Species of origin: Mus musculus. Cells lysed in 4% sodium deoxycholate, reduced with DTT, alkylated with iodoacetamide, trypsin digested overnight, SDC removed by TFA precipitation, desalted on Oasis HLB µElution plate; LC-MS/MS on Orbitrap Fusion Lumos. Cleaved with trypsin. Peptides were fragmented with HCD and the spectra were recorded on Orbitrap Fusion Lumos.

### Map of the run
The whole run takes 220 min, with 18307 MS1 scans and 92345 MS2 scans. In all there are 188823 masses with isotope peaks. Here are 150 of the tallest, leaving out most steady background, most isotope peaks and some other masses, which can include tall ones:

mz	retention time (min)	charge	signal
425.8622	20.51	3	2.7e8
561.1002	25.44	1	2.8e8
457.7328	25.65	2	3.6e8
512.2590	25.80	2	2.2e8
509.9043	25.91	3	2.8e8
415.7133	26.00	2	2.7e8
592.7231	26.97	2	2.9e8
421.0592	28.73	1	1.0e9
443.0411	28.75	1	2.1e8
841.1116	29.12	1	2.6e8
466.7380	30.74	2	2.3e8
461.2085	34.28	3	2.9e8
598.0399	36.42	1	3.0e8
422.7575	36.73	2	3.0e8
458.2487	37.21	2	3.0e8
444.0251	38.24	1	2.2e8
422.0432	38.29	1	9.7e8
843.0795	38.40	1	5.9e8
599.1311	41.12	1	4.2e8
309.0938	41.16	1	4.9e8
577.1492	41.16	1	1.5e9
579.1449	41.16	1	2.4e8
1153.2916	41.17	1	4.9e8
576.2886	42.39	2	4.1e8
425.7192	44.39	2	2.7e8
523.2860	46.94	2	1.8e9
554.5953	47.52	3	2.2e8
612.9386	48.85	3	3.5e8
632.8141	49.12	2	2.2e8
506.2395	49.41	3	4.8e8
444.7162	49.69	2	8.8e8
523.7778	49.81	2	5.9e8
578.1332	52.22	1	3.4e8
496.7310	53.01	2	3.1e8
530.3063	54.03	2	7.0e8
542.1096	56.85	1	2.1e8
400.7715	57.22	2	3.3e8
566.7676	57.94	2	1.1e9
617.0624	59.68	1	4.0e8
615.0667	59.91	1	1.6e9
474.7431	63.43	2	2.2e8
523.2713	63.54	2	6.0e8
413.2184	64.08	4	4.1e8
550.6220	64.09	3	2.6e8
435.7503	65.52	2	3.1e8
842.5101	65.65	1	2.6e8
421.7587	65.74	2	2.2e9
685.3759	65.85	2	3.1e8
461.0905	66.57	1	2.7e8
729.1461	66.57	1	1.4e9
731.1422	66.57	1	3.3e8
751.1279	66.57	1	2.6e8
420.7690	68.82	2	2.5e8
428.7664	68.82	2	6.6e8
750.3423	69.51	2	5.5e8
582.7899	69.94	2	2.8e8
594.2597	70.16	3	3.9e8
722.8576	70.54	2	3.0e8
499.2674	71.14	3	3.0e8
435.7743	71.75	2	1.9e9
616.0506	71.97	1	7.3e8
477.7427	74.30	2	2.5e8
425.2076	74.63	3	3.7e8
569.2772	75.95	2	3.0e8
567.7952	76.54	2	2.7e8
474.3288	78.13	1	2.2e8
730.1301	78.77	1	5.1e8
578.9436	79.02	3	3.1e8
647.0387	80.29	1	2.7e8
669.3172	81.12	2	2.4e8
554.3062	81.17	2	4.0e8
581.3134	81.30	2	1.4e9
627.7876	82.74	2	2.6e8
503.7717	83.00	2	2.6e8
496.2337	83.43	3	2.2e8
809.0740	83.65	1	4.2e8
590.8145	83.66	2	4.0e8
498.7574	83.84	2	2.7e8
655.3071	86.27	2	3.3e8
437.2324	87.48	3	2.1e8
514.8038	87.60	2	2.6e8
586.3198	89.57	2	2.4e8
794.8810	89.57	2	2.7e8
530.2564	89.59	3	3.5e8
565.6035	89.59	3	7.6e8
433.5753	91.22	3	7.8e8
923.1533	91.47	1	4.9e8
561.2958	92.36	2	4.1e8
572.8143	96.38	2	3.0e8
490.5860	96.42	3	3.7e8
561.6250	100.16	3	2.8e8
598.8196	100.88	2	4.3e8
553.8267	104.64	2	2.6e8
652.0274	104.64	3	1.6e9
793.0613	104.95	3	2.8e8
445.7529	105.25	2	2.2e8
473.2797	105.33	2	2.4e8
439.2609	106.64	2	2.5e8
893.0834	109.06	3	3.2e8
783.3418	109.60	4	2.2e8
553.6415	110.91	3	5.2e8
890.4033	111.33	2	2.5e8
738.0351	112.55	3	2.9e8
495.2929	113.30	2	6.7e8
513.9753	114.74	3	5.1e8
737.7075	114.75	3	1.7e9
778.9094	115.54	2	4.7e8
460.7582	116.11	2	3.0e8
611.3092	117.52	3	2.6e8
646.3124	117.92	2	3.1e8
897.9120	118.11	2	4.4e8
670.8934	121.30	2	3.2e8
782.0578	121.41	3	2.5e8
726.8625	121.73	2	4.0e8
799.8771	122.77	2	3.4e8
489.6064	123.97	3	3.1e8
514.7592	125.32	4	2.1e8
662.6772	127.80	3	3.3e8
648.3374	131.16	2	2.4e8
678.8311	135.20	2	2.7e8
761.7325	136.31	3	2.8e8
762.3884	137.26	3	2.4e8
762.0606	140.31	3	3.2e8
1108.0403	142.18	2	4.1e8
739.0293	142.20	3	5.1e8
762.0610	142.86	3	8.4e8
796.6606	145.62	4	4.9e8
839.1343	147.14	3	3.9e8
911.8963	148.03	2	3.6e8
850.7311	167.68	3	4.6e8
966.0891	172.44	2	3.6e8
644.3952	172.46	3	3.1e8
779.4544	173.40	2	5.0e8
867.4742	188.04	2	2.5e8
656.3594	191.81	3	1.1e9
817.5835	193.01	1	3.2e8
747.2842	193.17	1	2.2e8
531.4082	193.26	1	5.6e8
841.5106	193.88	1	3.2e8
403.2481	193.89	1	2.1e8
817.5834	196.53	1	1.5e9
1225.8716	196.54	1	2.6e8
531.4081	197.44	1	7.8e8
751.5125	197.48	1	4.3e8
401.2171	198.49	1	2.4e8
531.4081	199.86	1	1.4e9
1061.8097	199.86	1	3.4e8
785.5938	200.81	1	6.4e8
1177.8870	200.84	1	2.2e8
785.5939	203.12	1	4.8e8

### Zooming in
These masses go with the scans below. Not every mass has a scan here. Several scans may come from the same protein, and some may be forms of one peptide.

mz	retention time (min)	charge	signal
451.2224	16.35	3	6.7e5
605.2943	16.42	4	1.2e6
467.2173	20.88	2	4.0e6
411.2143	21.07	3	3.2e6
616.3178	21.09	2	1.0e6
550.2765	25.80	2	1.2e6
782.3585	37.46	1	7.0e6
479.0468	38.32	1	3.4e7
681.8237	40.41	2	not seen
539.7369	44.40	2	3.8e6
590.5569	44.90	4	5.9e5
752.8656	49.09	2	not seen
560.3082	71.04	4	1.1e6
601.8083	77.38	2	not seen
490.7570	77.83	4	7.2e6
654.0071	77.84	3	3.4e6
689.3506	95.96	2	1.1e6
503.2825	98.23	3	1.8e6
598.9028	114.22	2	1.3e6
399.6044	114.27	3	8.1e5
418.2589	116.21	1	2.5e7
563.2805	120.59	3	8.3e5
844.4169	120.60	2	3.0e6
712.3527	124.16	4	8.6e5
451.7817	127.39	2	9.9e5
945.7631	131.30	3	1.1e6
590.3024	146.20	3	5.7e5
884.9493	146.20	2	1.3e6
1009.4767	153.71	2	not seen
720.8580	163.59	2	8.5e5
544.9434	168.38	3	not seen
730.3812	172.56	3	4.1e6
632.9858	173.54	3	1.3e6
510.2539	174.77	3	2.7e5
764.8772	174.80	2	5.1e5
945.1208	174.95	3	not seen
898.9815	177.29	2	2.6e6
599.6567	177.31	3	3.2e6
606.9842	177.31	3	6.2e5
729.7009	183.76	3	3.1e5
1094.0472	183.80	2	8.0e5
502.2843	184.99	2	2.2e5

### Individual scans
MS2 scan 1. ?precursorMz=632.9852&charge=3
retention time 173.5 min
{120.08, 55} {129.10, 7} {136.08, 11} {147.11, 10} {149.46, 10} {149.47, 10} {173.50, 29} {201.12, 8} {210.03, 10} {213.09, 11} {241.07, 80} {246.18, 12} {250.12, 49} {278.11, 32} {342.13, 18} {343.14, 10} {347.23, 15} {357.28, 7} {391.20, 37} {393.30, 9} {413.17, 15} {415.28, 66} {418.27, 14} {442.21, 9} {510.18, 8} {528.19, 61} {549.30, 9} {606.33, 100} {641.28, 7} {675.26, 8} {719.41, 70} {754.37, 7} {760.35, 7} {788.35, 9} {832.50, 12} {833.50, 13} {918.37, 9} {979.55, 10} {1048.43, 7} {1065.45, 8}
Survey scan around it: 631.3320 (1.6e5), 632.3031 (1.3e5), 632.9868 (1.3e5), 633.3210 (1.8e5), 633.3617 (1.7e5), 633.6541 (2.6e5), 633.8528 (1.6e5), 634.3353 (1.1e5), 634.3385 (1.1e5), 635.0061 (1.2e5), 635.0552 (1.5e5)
Labelled peaks:
F immonium	120.08
y1-H2O	129.10
Y immonium	136.08
y1	147.11
y4-NH3++	201.12
internal-PD	213.09
y2	246.18
a2	250.12
b2	278.11
internal-PDE	342.13
y3	347.23
b3	391.20
internal-PDEA	413.17
y4	418.27
internal-PDEAD	528.19
y5	549.30
y6	606.33
internal-PDEADF	675.26
y7	719.41
y8	832.50
y8 iso1	833.50
b8	918.37
y9	979.55
b9-NH3	1048.43
b9	1065.45
Peptide call: NYIPDEADFLLGMATVK
Confidence in the match: 99%
Source protein: Caspase-8 (Casp8, O89110)

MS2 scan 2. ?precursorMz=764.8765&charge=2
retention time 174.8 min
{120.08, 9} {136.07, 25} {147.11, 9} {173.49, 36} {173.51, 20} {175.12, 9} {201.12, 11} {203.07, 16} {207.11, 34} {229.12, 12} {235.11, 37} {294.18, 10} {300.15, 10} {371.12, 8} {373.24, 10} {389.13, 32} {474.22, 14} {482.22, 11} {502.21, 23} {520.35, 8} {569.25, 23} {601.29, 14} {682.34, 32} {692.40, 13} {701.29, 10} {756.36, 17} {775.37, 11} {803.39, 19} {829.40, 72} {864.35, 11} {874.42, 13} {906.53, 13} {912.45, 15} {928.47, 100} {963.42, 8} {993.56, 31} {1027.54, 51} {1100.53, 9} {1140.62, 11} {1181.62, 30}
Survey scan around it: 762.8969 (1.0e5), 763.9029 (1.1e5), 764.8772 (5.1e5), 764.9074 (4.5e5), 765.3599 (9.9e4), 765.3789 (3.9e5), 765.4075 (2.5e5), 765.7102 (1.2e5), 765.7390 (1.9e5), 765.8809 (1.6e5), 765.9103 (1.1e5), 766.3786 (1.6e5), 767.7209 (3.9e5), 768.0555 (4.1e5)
Labelled peaks:
F immonium	120.08
y1	175.12
internal-LS	201.12
b2	203.07
internal-DL	229.12
internal-ADL	300.15
b4-H2O	371.12
b4	389.13
a5	474.22
y3	482.22
b5	502.21
y4	569.25
b6	601.29
y5	682.34
p-NH3++	756.36
y6	829.40
y7	928.47
y8	1027.54
y9	1140.62
Peptide call: SDADLVVFLSC(cam)FR
Confidence in the match: 99%
Source protein: 2'-5'-oligoadenylate synthase 3 (Oas3, Q8VI93)

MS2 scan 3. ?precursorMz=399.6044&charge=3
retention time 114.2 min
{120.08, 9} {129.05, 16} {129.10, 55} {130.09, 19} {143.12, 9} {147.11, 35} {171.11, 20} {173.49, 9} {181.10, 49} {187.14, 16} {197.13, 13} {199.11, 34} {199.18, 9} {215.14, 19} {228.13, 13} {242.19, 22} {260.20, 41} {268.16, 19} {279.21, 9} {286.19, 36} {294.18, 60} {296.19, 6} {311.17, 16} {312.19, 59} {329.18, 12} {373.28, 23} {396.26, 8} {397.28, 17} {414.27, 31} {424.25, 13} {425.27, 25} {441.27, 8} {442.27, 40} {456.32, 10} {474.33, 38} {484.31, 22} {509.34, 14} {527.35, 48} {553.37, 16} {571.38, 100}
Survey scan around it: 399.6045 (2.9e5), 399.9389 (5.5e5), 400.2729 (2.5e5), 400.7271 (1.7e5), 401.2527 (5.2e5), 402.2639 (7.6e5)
Labelled peaks:
y1-H2O	129.10
y1-NH3	130.09
internal-AV-CO	143.12
y1	147.11
internal-AV	171.11
internal-PT-H2O	181.10
y3++	187.14
internal-VP	197.13
internal-PT	199.11
internal-IT	215.14
b2	242.19
y2	260.20
internal-AVP	268.16
y5++	286.19
internal-PTL-H2O	294.18
internal-PTL	312.19
y3	373.28
internal-KITA	414.27
internal-PTLL	425.27
b4	456.32
y4	474.33
b5-H2O	509.34
b5	527.35
y5-H2O	553.37
y5	571.38
Peptide call: LKITAVPTLLK
Confidence in the match: 99%
Source protein: Thioredoxin domain-containing protein 17 (Txndc17, Q9CQM5)

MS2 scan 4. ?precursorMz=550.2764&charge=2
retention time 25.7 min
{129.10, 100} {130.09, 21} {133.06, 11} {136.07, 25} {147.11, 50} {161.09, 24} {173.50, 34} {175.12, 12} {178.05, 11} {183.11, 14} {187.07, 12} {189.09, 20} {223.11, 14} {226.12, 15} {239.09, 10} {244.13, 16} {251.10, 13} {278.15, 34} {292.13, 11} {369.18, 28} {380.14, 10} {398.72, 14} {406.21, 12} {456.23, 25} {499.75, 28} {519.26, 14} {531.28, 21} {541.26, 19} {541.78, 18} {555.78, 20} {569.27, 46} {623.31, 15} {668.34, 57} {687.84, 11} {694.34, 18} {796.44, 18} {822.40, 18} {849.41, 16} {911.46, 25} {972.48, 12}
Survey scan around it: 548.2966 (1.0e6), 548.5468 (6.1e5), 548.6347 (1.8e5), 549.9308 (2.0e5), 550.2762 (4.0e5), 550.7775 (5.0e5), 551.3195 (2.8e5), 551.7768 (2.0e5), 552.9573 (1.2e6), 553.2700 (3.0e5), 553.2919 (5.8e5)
Labelled peaks:
y1-H2O	129.10
y1-NH3	130.09
Y immonium	136.07
y1	147.11
a2	161.09
b2	189.09
internal-DK	244.13
y2	278.15
internal-YQ	292.13
y6++	398.72
y3	406.21
y7++	456.23
y8++	499.75
b5	531.28
p-H2O++	541.26
y4	569.27
y5	668.34
b6	694.34
y6	796.44
b7	822.40
y7	911.46
Peptide call: TSDKVYQMK
Confidence in the match: 99%
Source protein: Caspase-8 (Casp8, O89110)

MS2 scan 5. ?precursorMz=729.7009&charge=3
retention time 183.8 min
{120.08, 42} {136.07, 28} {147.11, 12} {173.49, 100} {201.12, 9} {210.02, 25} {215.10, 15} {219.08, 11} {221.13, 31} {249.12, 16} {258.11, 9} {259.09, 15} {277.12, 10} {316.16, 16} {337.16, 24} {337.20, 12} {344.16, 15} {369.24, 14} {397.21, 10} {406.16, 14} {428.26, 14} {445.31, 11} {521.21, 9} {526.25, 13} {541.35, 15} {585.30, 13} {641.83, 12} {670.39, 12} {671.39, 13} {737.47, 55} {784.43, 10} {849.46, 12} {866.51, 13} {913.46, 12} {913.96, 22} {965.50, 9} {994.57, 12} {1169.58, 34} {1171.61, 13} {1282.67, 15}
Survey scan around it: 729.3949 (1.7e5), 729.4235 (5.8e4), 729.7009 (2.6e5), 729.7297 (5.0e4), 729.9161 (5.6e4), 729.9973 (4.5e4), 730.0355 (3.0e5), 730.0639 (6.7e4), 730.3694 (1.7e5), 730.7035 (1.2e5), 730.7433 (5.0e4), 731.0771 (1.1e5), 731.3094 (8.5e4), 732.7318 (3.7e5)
Labelled peaks:
F immonium	120.08
y1	147.11
b2	215.10
b3-H2O	344.16
internal-FEE	406.16
y4	445.31
y10++	585.30
y11++	641.83
y14++	784.43
y16++	913.46
y16++ iso1	913.96
y8	965.50
y10	1169.58
y11	1282.67
Peptide call: (ac)-ATFEEVSVLGFEEFDKAVK
Confidence in the match: 90%
Source protein: Thioredoxin domain-containing protein 17 (Txndc17, Q9CQM5)

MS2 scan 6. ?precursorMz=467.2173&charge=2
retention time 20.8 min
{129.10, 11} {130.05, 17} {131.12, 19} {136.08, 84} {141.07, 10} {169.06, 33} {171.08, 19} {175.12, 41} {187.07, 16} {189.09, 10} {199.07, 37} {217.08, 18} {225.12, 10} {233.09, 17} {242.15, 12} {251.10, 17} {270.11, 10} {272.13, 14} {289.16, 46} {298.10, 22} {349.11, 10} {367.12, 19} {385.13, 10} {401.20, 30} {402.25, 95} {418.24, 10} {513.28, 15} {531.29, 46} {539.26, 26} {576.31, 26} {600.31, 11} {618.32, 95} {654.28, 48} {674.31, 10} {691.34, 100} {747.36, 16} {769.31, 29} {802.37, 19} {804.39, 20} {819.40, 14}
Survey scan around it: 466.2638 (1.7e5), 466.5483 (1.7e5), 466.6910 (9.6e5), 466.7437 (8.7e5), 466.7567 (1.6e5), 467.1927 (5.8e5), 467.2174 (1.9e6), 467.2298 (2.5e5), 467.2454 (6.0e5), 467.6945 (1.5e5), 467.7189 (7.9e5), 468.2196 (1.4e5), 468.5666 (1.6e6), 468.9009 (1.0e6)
Labelled peaks:
b2-H2O	169.06
y1	175.12
b2	187.07
internal-ES-CO	189.09
internal-ES-H2O	199.07
internal-ES	217.08
y2-NH3	272.13
y2	289.16
b3-H2O	298.10
b4-H2O	385.13
y3	402.25
y4-H2O	513.28
y4	531.29
y5-H2O	600.31
y5	618.32
y6	747.36
y7	804.39
Peptide call: EGESELNR
Confidence in the match: 99%
Source protein: Cytoskeleton-associated protein 4 (Ckap4, Q8BMK4)

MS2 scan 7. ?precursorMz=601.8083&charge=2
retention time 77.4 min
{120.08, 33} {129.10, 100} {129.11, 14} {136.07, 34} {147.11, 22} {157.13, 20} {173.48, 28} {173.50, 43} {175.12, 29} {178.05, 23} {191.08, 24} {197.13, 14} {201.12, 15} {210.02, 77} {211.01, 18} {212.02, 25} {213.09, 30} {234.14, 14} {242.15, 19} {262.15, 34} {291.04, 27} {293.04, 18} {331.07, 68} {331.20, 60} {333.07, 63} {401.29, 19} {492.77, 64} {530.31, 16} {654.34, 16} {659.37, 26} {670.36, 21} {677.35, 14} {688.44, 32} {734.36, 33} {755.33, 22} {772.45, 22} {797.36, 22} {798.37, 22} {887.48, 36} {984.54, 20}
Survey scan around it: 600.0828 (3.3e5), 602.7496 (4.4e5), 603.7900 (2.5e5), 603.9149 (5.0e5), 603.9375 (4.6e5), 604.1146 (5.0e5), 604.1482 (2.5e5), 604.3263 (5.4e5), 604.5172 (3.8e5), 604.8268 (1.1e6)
Labelled peaks:
y1-H2O	129.10
y1	147.11
a2	191.08
y2	234.14
y3	331.20
y9++	492.77
internal-PDLSQI	654.34
y6	659.37
y7	772.45
y8	887.48
y9	984.54
Peptide call: MSPDLSQIPSK
Confidence in the match: 99%
Source protein: 2'-5'-oligoadenylate synthase 3 (Oas3, Q8VI93)

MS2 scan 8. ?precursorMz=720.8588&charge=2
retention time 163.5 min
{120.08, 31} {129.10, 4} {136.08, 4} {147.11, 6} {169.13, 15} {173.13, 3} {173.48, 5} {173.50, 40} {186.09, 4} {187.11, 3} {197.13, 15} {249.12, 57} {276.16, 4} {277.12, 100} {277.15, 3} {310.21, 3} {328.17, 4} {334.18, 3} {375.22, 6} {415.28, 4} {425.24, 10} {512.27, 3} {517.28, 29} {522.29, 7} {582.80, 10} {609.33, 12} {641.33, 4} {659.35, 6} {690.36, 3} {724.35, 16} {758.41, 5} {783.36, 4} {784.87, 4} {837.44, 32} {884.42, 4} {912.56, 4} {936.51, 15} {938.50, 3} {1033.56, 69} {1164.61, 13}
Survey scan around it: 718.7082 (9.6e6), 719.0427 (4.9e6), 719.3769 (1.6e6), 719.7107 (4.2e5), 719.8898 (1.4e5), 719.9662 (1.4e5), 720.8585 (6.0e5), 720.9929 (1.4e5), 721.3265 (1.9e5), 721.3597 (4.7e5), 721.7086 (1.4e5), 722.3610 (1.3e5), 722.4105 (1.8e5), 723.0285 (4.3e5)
Labelled peaks:
F immonium	120.08
y1-H2O	129.10
y1	147.11
internal-PV-CO	169.13
internal-PV	197.13
a2	249.12
y2	276.16
b2	277.12
internal-PVL	310.21
internal-MPV	328.17
internal-SFV	334.18
y3	375.22
internal-PVLD	425.24
internal-PVLDS	512.27
y9++	517.28
y4	522.29
y10++	582.80
y5	609.33
y6	724.35
y7	837.44
y8	936.51
y9	1033.56
y10	1164.61
Peptide call: FEMPVLDSFVEK
Confidence in the match: 99%
Source protein: Ras association domain-containing protein 4 (Rassf4, Q8CB96)

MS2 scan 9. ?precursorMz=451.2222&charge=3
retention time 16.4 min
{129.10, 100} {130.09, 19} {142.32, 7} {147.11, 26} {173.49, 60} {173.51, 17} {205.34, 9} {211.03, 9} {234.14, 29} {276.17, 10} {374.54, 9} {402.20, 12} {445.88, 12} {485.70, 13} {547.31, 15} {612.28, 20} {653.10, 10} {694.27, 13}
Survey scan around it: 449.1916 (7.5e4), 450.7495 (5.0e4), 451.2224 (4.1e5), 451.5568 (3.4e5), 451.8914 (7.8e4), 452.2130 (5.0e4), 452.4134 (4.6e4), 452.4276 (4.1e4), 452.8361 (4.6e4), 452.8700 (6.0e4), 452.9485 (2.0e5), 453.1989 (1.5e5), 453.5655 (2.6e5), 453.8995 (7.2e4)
Labelled peaks:
y1-H2O	129.10
y1-NH3	130.09
y1	147.11
y2	234.14
b4	402.20
y5	547.31
y11++	612.28
Peptide call: KGTDC(cam)DKEALSK
Confidence in the match: 90%
Source protein: Caspase-8 (Casp8, O89110)

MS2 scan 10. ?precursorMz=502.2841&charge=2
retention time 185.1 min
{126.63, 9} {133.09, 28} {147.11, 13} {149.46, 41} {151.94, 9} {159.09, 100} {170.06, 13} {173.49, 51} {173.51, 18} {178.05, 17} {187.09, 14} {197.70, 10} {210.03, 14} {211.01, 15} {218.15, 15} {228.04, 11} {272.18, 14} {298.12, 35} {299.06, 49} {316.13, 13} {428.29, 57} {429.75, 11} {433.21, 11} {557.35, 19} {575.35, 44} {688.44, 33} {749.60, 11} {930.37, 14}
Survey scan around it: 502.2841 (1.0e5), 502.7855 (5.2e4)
Labelled peaks:
y1	147.11
W immonium	159.09
y2	218.15
b2-H2O	298.12
b2	316.13
y4	428.29
y5	575.35
y6	688.44
Peptide call: (ac)-SWLFPLAK
Confidence in the match: 99%
Source protein: Vacuolar protein sorting-associated protein 37A (Vps37a, Q8CHS8)

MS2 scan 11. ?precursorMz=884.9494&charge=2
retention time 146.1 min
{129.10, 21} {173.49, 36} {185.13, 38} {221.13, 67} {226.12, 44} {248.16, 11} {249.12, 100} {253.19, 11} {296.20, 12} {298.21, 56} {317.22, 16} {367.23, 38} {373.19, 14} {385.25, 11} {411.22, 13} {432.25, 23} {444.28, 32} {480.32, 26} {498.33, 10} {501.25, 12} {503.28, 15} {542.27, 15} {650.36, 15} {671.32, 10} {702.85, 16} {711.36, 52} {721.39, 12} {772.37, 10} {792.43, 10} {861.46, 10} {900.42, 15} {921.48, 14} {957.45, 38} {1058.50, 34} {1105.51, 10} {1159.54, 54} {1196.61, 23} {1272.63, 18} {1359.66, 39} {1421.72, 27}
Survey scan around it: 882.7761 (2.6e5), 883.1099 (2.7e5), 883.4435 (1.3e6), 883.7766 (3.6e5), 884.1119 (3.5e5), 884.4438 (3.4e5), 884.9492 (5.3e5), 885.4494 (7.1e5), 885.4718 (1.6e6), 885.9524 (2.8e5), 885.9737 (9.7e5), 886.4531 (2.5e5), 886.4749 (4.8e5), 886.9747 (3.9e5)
Labelled peaks:
a2	221.13
b2	249.12
y3	317.22
internal-PQF	373.19
y4	432.25
internal-PQFQ	501.25
y5	503.28
y6	650.36
y13-NH3++	702.85
y13++	711.36
y7	721.39
y8	792.43
y9	921.48
y11	1196.61
y13	1421.72
Peptide call: TFVPQFQEAAFAN(deam)GKL
Confidence in the match: 99%
Source protein: BRISC and BRCA1-A complex member 2 (Babam2, Q8K3W0)

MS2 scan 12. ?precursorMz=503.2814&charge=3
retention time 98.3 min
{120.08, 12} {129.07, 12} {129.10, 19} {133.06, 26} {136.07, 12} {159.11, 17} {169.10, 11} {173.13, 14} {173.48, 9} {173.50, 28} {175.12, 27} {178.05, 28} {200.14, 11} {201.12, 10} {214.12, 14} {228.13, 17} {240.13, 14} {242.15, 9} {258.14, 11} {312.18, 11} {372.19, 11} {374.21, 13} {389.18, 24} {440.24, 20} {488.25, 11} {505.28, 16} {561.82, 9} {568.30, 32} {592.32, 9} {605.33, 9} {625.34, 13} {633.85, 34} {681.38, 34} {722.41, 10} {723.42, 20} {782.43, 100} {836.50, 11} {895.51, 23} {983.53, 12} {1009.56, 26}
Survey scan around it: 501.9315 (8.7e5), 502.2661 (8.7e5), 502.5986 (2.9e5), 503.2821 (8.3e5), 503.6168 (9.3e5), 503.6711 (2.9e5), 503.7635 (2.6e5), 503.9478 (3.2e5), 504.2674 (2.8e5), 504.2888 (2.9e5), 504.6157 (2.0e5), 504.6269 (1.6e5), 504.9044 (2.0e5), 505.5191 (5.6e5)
Labelled peaks:
b2	129.07
internal-SL-CO	173.13
y1	175.12
internal-LN-CO	200.14
internal-SL	201.12
internal-LN	228.13
internal-LGS-H2O	240.13
b3	242.15
internal-LGS	258.14
y2	312.18
internal-GSLN	372.19
y3	440.24
y8++	505.28
y9++	561.82
y4	568.30
y10++	605.33
y11-NH3++	625.34
y11++	633.85
y5	681.38
y6	782.43
y7	895.51
y8	1009.56
Peptide call: GALGSLNITLQQHR
Confidence in the match: 99%
Source protein: 2'-5'-oligoadenylate synthase 3 (Oas3, Q8VI93)

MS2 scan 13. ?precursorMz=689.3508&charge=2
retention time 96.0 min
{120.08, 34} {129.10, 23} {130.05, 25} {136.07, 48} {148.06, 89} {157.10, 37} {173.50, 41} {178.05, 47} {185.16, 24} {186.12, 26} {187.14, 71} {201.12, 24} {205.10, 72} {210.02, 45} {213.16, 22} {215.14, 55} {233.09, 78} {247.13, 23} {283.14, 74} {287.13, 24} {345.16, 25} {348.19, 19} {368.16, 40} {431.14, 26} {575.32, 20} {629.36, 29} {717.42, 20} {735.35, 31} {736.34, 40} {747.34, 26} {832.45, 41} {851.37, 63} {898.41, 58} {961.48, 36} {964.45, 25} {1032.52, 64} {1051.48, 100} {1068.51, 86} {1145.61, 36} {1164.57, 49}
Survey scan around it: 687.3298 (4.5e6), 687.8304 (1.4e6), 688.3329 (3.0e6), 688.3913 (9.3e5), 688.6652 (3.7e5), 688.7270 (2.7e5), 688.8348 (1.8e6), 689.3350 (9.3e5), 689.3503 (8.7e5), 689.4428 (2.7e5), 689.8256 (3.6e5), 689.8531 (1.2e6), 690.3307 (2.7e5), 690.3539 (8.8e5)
Labelled peaks:
y1-H2O	129.10
a2	205.10
b2	233.09
y6	717.42
y7	832.45
y8	961.48
y9	1032.52
y10	1145.61
Peptide call: TMLAEN(deam)NLETLK
Confidence in the match: 85%
Source protein: Caspase-8 (Casp8, O89110)

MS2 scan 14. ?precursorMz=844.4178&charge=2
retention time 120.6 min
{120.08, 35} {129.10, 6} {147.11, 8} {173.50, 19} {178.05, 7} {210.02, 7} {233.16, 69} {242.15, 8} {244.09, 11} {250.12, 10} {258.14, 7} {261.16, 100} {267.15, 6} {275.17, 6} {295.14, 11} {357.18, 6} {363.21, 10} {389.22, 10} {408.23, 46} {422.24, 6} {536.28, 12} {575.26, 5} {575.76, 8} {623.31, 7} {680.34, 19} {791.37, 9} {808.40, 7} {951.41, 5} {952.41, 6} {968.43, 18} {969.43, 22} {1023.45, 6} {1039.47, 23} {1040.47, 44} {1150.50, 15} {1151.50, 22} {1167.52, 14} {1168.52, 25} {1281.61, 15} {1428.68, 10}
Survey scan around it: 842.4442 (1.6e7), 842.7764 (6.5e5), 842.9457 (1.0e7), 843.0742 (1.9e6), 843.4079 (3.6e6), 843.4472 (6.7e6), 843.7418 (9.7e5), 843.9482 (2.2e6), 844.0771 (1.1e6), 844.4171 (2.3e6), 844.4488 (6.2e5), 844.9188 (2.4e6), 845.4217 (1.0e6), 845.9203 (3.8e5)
Labelled peaks:
F immonium	120.08
y1-H2O	129.10
y1	147.11
a2	233.16
internal-IQ	242.15
y2-NH3	258.14
b2	261.16
internal-FF-CO	267.15
y2	275.17
internal-FF	295.14
internal-FIQ	389.22
b3	408.23
y3	422.24
y4	536.28
y10-H2O++	575.26
y5	623.31
y6	680.34
y7-NH3	791.37
y7	808.40
y8-NH3	951.41
y8-NH3 iso1	952.41
y8	968.43
y9	1039.47
y10-NH3	1150.50
y10	1167.52
Peptide call: IFFIQAC(cam)QGSNFQK
Confidence in the match: 99%
Source protein: Caspase-8 (Casp8, O89110)

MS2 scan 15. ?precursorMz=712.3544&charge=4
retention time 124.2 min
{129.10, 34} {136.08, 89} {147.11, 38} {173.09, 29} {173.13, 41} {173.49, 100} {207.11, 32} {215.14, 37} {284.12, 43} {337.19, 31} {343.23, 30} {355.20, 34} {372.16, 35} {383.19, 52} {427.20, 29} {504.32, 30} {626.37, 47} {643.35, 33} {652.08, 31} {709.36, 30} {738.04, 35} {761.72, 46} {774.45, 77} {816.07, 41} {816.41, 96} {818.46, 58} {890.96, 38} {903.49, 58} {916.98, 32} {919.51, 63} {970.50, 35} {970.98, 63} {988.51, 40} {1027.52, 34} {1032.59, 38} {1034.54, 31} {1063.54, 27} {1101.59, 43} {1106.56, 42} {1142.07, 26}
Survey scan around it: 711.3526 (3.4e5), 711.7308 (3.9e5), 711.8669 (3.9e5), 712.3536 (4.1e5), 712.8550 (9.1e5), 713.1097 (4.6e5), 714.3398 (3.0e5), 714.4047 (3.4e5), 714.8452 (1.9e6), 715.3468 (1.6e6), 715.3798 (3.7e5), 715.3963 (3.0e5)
Labelled peaks:
y1-H2O	129.10
Y immonium	136.08
y1	147.11
a2	173.09
b3-H2O	284.12
y3	343.23
b4-H2O	383.19
y5	626.37
y19+++	738.04
y20+++	761.72
y21+++	816.07
y21+++ iso1	816.41
y15++	890.96
y16++	970.98
y17++	1027.52
y19++	1106.56
y20++	1142.07
Peptide call: EATVYASALC(cam)C(cam)VDRDGNPIKPWPVK
Confidence in the match: 90%
Source protein: 2'-5'-oligoadenylate synthase 3 (Oas3, Q8VI93)

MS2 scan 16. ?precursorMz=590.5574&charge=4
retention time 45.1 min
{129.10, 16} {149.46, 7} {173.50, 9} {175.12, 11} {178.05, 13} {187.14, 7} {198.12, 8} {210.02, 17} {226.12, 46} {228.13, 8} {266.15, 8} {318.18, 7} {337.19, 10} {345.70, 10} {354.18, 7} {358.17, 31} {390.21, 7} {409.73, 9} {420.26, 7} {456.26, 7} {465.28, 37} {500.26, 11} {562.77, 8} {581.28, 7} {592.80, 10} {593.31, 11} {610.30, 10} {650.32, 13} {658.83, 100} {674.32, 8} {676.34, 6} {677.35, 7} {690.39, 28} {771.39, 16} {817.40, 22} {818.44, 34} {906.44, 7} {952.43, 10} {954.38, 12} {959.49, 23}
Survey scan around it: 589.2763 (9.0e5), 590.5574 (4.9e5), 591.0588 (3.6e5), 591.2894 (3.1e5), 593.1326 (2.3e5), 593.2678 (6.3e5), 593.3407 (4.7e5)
Labelled peaks:
internal-PQ-CO	198.12
internal-PQ	226.12
internal-PPA	266.15
b7-NH3++	337.19
b7++	345.70
internal-PQQ	354.18
y3	358.17
b8++	409.73
b5	465.28
internal-PPAPH	500.26
internal-PAAPQQ	593.31
y11++	610.30
y12-NH3++	650.32
y12++	658.83
internal-PQQPQP	676.34
b7	690.39
y14++	771.39
y7	817.40
b8	818.44
Peptide call: KPPAAPQQPQPPAPHPPQHPQN
Confidence in the match: 90%
Source protein: Cytoskeleton-associated protein 4 (Ckap4, Q8BMK4)

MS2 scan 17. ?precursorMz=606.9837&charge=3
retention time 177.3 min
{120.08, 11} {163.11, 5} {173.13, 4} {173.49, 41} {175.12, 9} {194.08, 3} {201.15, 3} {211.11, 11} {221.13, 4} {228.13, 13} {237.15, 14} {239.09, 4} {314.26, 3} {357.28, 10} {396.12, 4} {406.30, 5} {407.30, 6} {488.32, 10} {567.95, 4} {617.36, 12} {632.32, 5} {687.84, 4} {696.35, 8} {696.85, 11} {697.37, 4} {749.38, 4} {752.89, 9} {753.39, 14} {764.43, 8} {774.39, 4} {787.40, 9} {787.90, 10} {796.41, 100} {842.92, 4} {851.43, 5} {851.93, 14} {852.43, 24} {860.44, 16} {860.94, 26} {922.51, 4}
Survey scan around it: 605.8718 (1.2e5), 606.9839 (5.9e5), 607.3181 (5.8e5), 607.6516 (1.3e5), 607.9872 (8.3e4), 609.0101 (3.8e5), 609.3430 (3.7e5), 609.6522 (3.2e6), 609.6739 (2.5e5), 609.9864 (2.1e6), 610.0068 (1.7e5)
Labelled peaks: none made
Peptide call: unknown

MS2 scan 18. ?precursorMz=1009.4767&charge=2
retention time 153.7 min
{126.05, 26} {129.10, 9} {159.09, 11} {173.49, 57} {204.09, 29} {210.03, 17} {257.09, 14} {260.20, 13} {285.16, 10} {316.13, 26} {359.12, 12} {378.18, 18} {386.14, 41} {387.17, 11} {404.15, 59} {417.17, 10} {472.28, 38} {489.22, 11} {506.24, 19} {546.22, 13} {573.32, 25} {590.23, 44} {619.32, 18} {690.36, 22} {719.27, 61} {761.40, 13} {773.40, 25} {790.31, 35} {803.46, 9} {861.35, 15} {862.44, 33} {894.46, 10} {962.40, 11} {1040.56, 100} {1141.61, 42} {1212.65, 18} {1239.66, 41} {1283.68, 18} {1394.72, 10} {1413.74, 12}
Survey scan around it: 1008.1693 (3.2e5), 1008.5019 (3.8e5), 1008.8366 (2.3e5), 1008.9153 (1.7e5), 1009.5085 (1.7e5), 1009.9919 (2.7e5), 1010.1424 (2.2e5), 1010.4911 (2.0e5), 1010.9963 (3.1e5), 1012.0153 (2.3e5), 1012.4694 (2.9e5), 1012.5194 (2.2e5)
Labelled peaks:
y1-H2O	129.10
W immonium	159.09
b2-H2O	257.09
y2	260.20
b3-H2O	386.14
b3	404.15
y4	472.28
y5	573.32
y7	773.40
y10	1040.56
y11	1141.61
y12	1212.65
y13	1283.68
y14-H2O	1394.72
Peptide call: (ac)-MTEW(ox)EAATPAVAETPDIK
Confidence in the match: 99%
Source protein: Small ribosomal subunit protein uS7 (Rps5, P97461)

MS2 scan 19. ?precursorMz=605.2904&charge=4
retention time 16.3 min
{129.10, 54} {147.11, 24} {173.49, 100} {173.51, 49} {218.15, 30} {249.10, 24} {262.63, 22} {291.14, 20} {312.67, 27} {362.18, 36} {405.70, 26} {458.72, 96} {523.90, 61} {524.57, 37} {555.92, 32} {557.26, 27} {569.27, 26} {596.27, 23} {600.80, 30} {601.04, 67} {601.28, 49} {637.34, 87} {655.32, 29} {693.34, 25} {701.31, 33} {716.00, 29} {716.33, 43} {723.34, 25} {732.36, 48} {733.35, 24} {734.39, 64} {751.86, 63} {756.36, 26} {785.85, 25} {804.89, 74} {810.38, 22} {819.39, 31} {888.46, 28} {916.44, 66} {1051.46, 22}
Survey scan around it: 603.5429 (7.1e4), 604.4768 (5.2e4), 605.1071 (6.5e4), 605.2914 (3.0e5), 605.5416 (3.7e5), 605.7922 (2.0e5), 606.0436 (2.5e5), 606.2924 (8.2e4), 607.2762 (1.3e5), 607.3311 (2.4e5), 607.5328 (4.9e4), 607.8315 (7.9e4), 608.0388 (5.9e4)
Labelled peaks:
y1-H2O	129.10
y1	147.11
y2	218.15
b6++	262.63
b7++	291.14
b9++	362.18
b10++	405.70
y10++	458.72
y25++++	569.27
p-H2O++++	600.80
p-NH3++++	601.04
y6-NH3	601.28
y14++	655.32
b24+++	701.31
y24+++	716.00
y24+++ iso1	716.33
b9	723.34
y8	732.36
b17++	751.86
y16++	756.36
y17++	804.89
b10	810.38
y9	819.39
y10	916.44
b24++	1051.46
Peptide call: GSKGGHGAASPSDKGAHPSGGADDVAK
Confidence in the match: 99%
Source protein: Cytoskeleton-associated protein 4 (Ckap4, Q8BMK4)

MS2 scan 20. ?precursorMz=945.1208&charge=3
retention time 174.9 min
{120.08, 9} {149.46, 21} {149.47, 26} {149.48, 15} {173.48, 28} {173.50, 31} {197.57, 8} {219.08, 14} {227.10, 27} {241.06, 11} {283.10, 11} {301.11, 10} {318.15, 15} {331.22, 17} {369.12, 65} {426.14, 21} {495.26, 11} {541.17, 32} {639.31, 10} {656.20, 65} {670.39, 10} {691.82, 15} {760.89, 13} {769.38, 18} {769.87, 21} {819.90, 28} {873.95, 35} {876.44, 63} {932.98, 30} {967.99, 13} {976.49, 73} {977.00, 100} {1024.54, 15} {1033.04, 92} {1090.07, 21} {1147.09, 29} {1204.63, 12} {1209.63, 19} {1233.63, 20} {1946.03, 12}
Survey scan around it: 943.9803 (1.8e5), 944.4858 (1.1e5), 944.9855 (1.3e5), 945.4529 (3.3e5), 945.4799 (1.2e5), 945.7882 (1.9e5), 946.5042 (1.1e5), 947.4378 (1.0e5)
Labelled peaks:
b2	241.06
internal-QGD	301.11
y2	331.22
b3	369.12
b4	426.14
y8++	495.26
b5	541.17
b6	656.20
y13++	769.38
y14++	819.90
y15++	876.44
y16++	932.98
y17-NH3++	967.99
y17++	976.49
y17++ iso1	977.00
y18-NH3++	1024.54
y18++	1033.04
y20++	1147.09
y21++	1204.63
Peptide call: C(pyrocam)PQGDDILSILTGVNYDVSNKDDRR
Confidence in the match: 75%
Source protein: Caspase-8 (Casp8, O89110), if the peptide is right

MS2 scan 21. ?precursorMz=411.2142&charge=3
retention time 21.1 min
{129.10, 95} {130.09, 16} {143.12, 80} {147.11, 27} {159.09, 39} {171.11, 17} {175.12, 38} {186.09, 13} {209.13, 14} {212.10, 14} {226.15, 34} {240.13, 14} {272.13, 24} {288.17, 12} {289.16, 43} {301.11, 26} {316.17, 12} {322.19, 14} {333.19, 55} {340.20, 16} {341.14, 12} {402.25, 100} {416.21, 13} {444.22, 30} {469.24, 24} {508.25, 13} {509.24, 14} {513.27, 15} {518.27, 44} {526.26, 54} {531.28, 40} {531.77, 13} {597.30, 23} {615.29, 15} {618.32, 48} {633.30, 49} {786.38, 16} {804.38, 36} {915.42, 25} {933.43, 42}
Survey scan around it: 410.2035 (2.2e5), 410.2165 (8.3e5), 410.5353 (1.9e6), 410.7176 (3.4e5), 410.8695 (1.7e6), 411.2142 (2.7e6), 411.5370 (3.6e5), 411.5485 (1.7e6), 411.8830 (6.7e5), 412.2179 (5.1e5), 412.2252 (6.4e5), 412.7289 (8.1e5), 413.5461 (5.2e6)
Compared with scan 6, this peptide measures about 298.20 Da heavier. The peaks in common include that scan's y1, y2, y3, y5 and y7.
Labelled peaks:
a2	143.12
b2	171.11
y1	175.12
y2-NH3	272.13
y2	289.16
y3	402.25
y4-H2O	513.27
y5	618.32
y7-H2O	786.38
y7	804.38
y8-H2O	915.42
y8	933.43
Peptide call: AVKEGESELNR
Confidence in the match: 99%
Source protein: Cytoskeleton-associated protein 4 (Ckap4, Q8BMK4)
Likely also present: KPNEGADGQWK/3 at m/z 410.54, with y1 147.11, b2 226.15, y2 333.19, b3 340.20, b4 469.24, y4 518.27, b5 526.26, b6 597.30, y5 633.30

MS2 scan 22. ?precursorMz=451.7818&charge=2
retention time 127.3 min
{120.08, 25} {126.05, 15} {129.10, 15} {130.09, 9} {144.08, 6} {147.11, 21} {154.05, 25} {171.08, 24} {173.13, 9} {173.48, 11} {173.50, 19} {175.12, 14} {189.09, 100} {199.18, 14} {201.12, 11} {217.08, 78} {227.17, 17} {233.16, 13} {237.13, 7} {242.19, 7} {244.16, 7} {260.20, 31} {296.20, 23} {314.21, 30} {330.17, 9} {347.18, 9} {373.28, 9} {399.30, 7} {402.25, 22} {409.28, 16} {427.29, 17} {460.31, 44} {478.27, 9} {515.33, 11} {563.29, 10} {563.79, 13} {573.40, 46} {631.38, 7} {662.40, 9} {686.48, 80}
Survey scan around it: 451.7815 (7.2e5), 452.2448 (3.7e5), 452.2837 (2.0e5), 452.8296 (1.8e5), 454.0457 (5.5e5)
Labelled peaks:
y1-H2O	129.10
y1-NH3	130.09
y1	147.11
internal-LS-CO	173.13
a2	189.09
internal-LL-CO	199.18
internal-LS	201.12
b2	217.08
internal-LL	227.17
y2-H2O	242.19
y2	260.20
internal-LLS-H2O	296.20
internal-LLS	314.21
b3	330.17
y3	373.28
internal-LLSL	427.29
y4	460.31
y5	573.40
y6	686.48
Peptide call: SELLSLLK
Confidence in the match: 99%
Source protein: Ras association domain-containing protein 4 (Rassf4, Q8CB96)

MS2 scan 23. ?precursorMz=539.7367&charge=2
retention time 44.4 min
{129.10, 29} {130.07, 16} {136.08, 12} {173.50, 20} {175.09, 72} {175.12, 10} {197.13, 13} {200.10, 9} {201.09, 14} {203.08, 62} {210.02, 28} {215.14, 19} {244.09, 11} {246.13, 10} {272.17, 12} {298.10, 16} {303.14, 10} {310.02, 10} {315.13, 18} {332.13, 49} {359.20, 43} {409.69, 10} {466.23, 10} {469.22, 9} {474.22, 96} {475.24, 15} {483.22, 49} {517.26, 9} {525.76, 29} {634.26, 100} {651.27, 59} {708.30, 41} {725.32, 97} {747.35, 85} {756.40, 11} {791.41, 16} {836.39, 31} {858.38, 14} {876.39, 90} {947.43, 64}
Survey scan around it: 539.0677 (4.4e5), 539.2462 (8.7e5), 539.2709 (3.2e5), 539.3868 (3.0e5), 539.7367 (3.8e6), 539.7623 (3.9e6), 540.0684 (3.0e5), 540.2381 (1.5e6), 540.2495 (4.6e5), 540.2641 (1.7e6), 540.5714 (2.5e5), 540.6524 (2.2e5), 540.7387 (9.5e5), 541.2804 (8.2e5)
Labelled peaks:
a2	175.09
y1	175.12
internal-AE	201.09
b2	203.08
y2	272.17
b3	332.13
y3	359.20
y8++	474.22
y5	634.26
y6	747.35
y7-H2O	858.38
y7	876.39
y8	947.43
Peptide call: MAELC(cam)DSPR
Confidence in the match: 99%
Source protein: Caspase-8 (Casp8, O89110)

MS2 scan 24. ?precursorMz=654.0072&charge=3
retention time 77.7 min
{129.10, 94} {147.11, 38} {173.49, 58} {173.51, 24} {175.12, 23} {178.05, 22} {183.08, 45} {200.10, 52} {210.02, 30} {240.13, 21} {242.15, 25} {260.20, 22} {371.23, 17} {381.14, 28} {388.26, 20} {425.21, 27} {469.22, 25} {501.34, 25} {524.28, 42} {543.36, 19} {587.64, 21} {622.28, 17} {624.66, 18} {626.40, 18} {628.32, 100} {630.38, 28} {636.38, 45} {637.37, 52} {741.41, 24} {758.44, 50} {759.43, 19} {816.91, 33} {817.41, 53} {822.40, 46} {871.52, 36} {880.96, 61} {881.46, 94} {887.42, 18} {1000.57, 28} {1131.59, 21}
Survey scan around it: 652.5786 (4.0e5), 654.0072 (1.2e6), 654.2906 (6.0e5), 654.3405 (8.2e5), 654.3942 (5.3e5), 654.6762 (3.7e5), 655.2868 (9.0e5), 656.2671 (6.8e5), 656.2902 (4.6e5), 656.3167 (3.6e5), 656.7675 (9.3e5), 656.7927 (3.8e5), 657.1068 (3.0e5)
Labelled peaks:
y1-H2O	129.10
y1	147.11
b2-NH3	183.08
b2	200.10
y2	260.20
y3-NH3	371.23
y3	388.26
b4-H2O	425.21
y4	501.34
y14+++	587.64
y5	630.38
y6-NH3	741.41
y6	758.44
y13++	816.91
y13++ iso1	817.41
y7	871.52
y14++	880.96
y14++ iso1	881.46
y8	1000.57
y9	1131.59
Peptide call: AQKDEEKMEIQEIQLK
Confidence in the match: 99%
Source protein: Tropomyosin 1, alpha (Tpm1, E9Q455)

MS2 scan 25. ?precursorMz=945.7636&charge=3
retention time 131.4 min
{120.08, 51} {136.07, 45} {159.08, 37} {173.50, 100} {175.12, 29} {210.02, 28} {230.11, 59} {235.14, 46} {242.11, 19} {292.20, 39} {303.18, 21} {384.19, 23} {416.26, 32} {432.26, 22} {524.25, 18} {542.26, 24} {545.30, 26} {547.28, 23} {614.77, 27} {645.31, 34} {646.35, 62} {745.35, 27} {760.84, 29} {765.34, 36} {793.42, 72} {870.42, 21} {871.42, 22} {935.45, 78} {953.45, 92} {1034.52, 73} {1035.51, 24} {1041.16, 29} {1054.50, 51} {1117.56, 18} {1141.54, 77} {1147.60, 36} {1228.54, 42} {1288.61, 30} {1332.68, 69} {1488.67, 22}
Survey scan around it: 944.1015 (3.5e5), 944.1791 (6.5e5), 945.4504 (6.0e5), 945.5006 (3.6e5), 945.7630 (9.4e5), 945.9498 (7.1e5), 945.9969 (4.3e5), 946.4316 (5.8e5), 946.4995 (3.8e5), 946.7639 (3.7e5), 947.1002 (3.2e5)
Labelled peaks:
F immonium	120.08
Y immonium	136.07
y1	175.12
a2	235.14
y2	303.18
y3	416.26
y4	545.30
y5	646.35
b14-H2O++	765.34
y6	793.42
y7-H2O	935.45
y7	953.45
y8	1054.50
y9	1141.54
y10	1288.61
Peptide call: VYTDLIHSC(cam)SNAGEFSTC(cam)FTELQR
Confidence in the match: 90%
Source protein: 2'-5'-oligoadenylate synthase 3 (Oas3, Q8VI93)

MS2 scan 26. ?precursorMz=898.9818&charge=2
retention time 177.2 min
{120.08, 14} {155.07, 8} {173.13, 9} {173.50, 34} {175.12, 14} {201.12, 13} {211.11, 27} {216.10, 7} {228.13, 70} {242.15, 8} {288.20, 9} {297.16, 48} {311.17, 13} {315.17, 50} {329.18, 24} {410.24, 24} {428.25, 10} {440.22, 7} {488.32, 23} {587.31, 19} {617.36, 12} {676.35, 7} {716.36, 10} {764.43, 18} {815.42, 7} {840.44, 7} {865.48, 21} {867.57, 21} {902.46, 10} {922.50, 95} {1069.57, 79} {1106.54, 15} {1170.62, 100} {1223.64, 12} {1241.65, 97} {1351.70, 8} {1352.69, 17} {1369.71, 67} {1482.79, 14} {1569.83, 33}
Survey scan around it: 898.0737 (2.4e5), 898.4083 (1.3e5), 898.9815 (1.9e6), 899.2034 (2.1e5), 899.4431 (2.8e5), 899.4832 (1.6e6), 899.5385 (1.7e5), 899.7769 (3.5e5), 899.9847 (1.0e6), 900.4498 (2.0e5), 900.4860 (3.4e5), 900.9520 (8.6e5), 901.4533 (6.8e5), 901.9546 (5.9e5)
Labelled peaks:
F immonium	120.08
internal-SL-CO	173.13
y1	175.12
internal-SL	201.12
b2-NH3	211.11
internal-QS	216.10
b2	228.13
internal-LQ	242.15
y2	288.20
b3-H2O	297.16
internal-QSL-H2O	311.17
b3	315.17
internal-QSL	329.18
b4-H2O	410.24
b4	428.25
y4	488.32
y5	617.36
y12-H2O++	676.35
y6	764.43
y15-H2O++	840.44
y7	865.48
y8	922.50
y9	1069.57
y10	1170.62
y11-H2O	1223.64
y11	1241.65
y12-H2O	1351.70
y12-NH3	1352.69
y12	1369.71
y13	1482.79
y14	1569.83
Peptide call: VQSLQATFGTFESLLR
Confidence in the match: 99%
Source protein: Cytoskeleton-associated protein 4 (Ckap4, Q8BMK4)

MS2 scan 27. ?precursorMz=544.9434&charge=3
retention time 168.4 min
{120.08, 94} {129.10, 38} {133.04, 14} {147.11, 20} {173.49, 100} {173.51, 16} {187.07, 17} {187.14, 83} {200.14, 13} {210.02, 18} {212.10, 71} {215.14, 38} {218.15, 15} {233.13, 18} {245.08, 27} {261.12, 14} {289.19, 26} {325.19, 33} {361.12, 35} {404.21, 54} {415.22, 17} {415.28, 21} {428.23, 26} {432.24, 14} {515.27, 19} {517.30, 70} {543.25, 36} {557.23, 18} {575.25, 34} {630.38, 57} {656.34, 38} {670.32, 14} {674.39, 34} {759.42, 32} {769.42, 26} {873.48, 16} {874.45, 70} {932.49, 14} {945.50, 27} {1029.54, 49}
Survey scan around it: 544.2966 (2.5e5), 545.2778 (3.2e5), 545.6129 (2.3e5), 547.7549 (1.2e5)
Labelled peaks:
y1-H2O	129.10
C(cam) immonium	133.04
y1	147.11
internal-AD	187.07
a2	187.14
y2-H2O	200.14
b2	215.14
y2	218.15
internal-DE	245.08
y3	289.19
internal-AEC(cam)	361.12
y4	404.21
b4	415.22
y5	517.30
b5-H2O	557.23
b5	575.25
y6	630.38
b6-H2O	670.32
y7	759.42
y8	874.45
y9	945.50
Peptide call: TIAEC(cam)LADELIN(deam)AAK
Confidence in the match: 99%
Source protein: Small ribosomal subunit protein uS7 (Rps5, P97461)

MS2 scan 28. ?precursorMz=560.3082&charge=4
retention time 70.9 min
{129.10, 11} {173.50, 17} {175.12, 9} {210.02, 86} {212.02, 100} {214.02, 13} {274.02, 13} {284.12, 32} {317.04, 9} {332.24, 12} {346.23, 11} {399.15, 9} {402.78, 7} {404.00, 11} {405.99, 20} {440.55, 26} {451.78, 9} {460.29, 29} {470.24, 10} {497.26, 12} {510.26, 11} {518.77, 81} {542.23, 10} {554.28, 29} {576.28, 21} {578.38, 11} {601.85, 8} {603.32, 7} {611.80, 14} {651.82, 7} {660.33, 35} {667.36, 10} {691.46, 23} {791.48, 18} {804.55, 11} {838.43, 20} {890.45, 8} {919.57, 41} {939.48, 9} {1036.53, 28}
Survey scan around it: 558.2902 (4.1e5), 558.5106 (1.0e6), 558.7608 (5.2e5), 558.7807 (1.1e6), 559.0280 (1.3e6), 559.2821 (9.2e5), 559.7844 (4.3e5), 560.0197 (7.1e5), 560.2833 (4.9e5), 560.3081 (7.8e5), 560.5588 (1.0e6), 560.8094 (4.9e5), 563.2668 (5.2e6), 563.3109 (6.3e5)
Labelled peaks:
y1	175.12
internal-DPA	284.12
b6++	346.23
internal-DPAD	399.15
b7++	402.78
y13+++	440.55
b8-NH3++	451.78
b8++	460.29
y9++	470.24
y4	497.26
y10-NH3++	510.26
y10++	518.77
y5	554.28
y11++	576.28
b5	578.38
b11++	601.85
y12++	611.80
y13-NH3++	651.82
y13++	660.33
y6	667.36
b6	691.46
b7	804.55
y8	838.43
b8	919.57
y9	939.48
y10	1036.53
Peptide call: KPRPVILDPADPTGNLGHNAR
Confidence in the match: 99%
Source protein: 2'-5'-oligoadenylate synthase 3 (Oas3, Q8VI93)

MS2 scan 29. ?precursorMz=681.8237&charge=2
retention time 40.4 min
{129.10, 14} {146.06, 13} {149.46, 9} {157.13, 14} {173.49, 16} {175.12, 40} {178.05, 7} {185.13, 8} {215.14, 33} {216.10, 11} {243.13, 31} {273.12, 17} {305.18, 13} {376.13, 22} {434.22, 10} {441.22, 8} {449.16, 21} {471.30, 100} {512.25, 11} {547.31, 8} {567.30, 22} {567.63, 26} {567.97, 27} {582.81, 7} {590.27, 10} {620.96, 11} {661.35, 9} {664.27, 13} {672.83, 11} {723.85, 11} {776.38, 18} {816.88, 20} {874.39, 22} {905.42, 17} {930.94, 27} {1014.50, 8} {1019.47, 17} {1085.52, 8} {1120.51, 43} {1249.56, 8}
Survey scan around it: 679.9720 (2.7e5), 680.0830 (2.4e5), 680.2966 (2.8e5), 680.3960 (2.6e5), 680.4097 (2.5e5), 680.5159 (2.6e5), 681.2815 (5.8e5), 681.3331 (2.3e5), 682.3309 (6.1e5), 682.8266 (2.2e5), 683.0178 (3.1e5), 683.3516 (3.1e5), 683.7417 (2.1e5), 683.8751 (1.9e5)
Labelled peaks:
y1-H2O	129.10
a2	215.14
b2	243.13
y3	305.18
y4	434.22
y5	547.31
y6	661.35
y7	776.38
y8	905.42
y9	1019.47
y10	1120.51
y11	1249.56
Peptide call: IETNEN(deam)NLESAK
Confidence in the match: 95%
Source protein: Cytoskeleton-associated protein 4 (Ckap4, Q8BMK4)

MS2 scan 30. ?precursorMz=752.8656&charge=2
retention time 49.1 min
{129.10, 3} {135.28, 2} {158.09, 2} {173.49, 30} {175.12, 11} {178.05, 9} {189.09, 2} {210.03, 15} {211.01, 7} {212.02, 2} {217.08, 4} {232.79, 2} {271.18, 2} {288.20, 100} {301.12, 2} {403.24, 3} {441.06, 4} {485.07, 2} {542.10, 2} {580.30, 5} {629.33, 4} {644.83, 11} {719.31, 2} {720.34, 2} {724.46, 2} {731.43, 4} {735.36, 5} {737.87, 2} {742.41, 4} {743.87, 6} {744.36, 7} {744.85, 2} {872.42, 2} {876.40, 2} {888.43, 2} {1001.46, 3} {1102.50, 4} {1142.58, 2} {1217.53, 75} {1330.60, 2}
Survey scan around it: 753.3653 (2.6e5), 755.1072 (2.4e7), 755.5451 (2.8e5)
Labelled peaks:
y1-NH3	158.09
y1	175.12
a2	189.09
b2	217.08
y2-NH3	271.18
y2	288.20
y3	403.24
y10++	580.30
y5	629.33
y11++	644.83
y6	742.41
p-H2O++	743.87
p-NH3++	744.36
b8	876.40
b10	1102.50
y10-NH3	1142.58
b11	1217.53
b12	1330.60
Peptide call: SEESSSRLPEDIR
Confidence in the match: 99%
Source protein: Cytoskeleton-associated protein 4 (Ckap4, Q8BMK4)

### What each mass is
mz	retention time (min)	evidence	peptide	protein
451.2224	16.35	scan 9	KGTDC(cam)DKEALSK	Casp8
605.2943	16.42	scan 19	GSKGGHGAASPSDKGAHPSGGADDVAK	Ckap4
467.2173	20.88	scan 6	EGESELNR	Ckap4
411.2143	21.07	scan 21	AVKEGESELNR	Ckap4
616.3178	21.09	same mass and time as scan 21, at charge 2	AVKEGESELNR	Ckap4
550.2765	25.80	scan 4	TSDKVYQMK	Casp8
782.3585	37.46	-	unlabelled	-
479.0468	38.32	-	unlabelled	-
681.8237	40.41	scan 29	IETNEN(deam)NLESAK	Ckap4
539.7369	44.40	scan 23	MAELC(cam)DSPR	Casp8
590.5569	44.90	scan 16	KPPAAPQQPQPPAPHPPQHPQN	Ckap4
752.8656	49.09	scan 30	SEESSSRLPEDIR	Ckap4
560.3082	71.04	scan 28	KPRPVILDPADPTGNLGHNAR	Oas3
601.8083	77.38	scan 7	MSPDLSQIPSK	Oas3
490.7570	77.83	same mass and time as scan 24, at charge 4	AQKDEEKMEIQEIQLK	Tpm1
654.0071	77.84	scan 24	AQKDEEKMEIQEIQLK	Tpm1
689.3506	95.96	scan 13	TMLAEN(deam)NLETLK	Casp8
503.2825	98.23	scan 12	GALGSLNITLQQHR	Oas3
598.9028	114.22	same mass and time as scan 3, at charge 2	LKITAVPTLLK	Txndc17
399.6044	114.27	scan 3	LKITAVPTLLK	Txndc17
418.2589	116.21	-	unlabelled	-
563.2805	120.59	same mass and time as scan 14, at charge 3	IFFIQAC(cam)QGSNFQK	Casp8
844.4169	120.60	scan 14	IFFIQAC(cam)QGSNFQK	Casp8
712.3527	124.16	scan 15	EATVYASALC(cam)C(cam)VDRDGNPIKPWPVK	Oas3
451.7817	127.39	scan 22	SELLSLLK	Rassf4
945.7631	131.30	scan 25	VYTDLIHSC(cam)SNAGEFSTC(cam)FTELQR	Oas3
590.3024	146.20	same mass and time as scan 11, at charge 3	TFVPQFQEAAFAN(deam)GKL	Babam2
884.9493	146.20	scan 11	TFVPQFQEAAFAN(deam)GKL	Babam2
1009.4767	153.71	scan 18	(ac)-MTEW(ox)EAATPAVAETPDIK	Rps5
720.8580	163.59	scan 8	FEMPVLDSFVEK	Rassf4
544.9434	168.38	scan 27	TIAEC(cam)LADELIN(deam)AAK	Rps5
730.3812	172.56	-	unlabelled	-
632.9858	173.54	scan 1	NYIPDEADFLLGMATVK	Casp8
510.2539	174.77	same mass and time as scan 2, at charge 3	SDADLVVFLSC(cam)FR	Oas3
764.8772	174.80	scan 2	SDADLVVFLSC(cam)FR	Oas3
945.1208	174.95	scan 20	C(pyrocam)PQGDDILSILTGVNYDVSNKDDRR (uncertain)	Casp8, if the peptide is right
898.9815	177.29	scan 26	VQSLQATFGTFESLLR	Ckap4
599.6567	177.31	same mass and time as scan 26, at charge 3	VQSLQATFGTFESLLR	Ckap4
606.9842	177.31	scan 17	unlabelled	-
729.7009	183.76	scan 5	(ac)-ATFEEVSVLGFEEFDKAVK	Txndc17
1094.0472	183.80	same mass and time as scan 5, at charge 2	(ac)-ATFEEVSVLGFEEFDKAVK	Txndc17
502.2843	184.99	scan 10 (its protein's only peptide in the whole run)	(ac)-SWLFPLAK	Vps37a (rests on one peptide)

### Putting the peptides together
- Scans 1, 4, 9, 13, 14 and 23: 6 peptides of Caspase-8 (Casp8, O89110). These scans cover residues 150-161, 207-215, 223-231, 263-274, 356-369 and 393-409 of its 480 residues. Scan 20 may belong here too.
- Scans 2, 7, 12, 15, 25 and 28: 6 peptides of 2'-5'-oligoadenylate synthase 3 (Oas3, Q8VI93). These scans cover residues 31-44, 456-466, 866-878, 960-983, 1084-1104 and 1111-1135 of its 1138 residues.
- Scans 3 and 5: 2 peptides of Thioredoxin domain-containing protein 17 (Txndc17, Q9CQM5). These scans cover residues 2-20 and 88-98 of its 123 residues.
- Scans 6, 16, 19, 21, 26, 29 and 30: 7 peptides of Cytoskeleton-associated protein 4 (Ckap4, Q8BMK4). These scans cover residues 8-56, 141-156, 168-178, 339-351 and 540-551 of its 575 residues.
- Scans 8 and 22: 2 peptides of Ras association domain-containing protein 4 (Rassf4, Q8CB96). These scans cover residues 22-29 and 277-288 of its 322 residues.
- Scans 18 and 27: 2 peptides of Small ribosomal subunit protein uS7 (Rps5, P97461). These scans cover residues 1-18 and 168-182 of its 204 residues.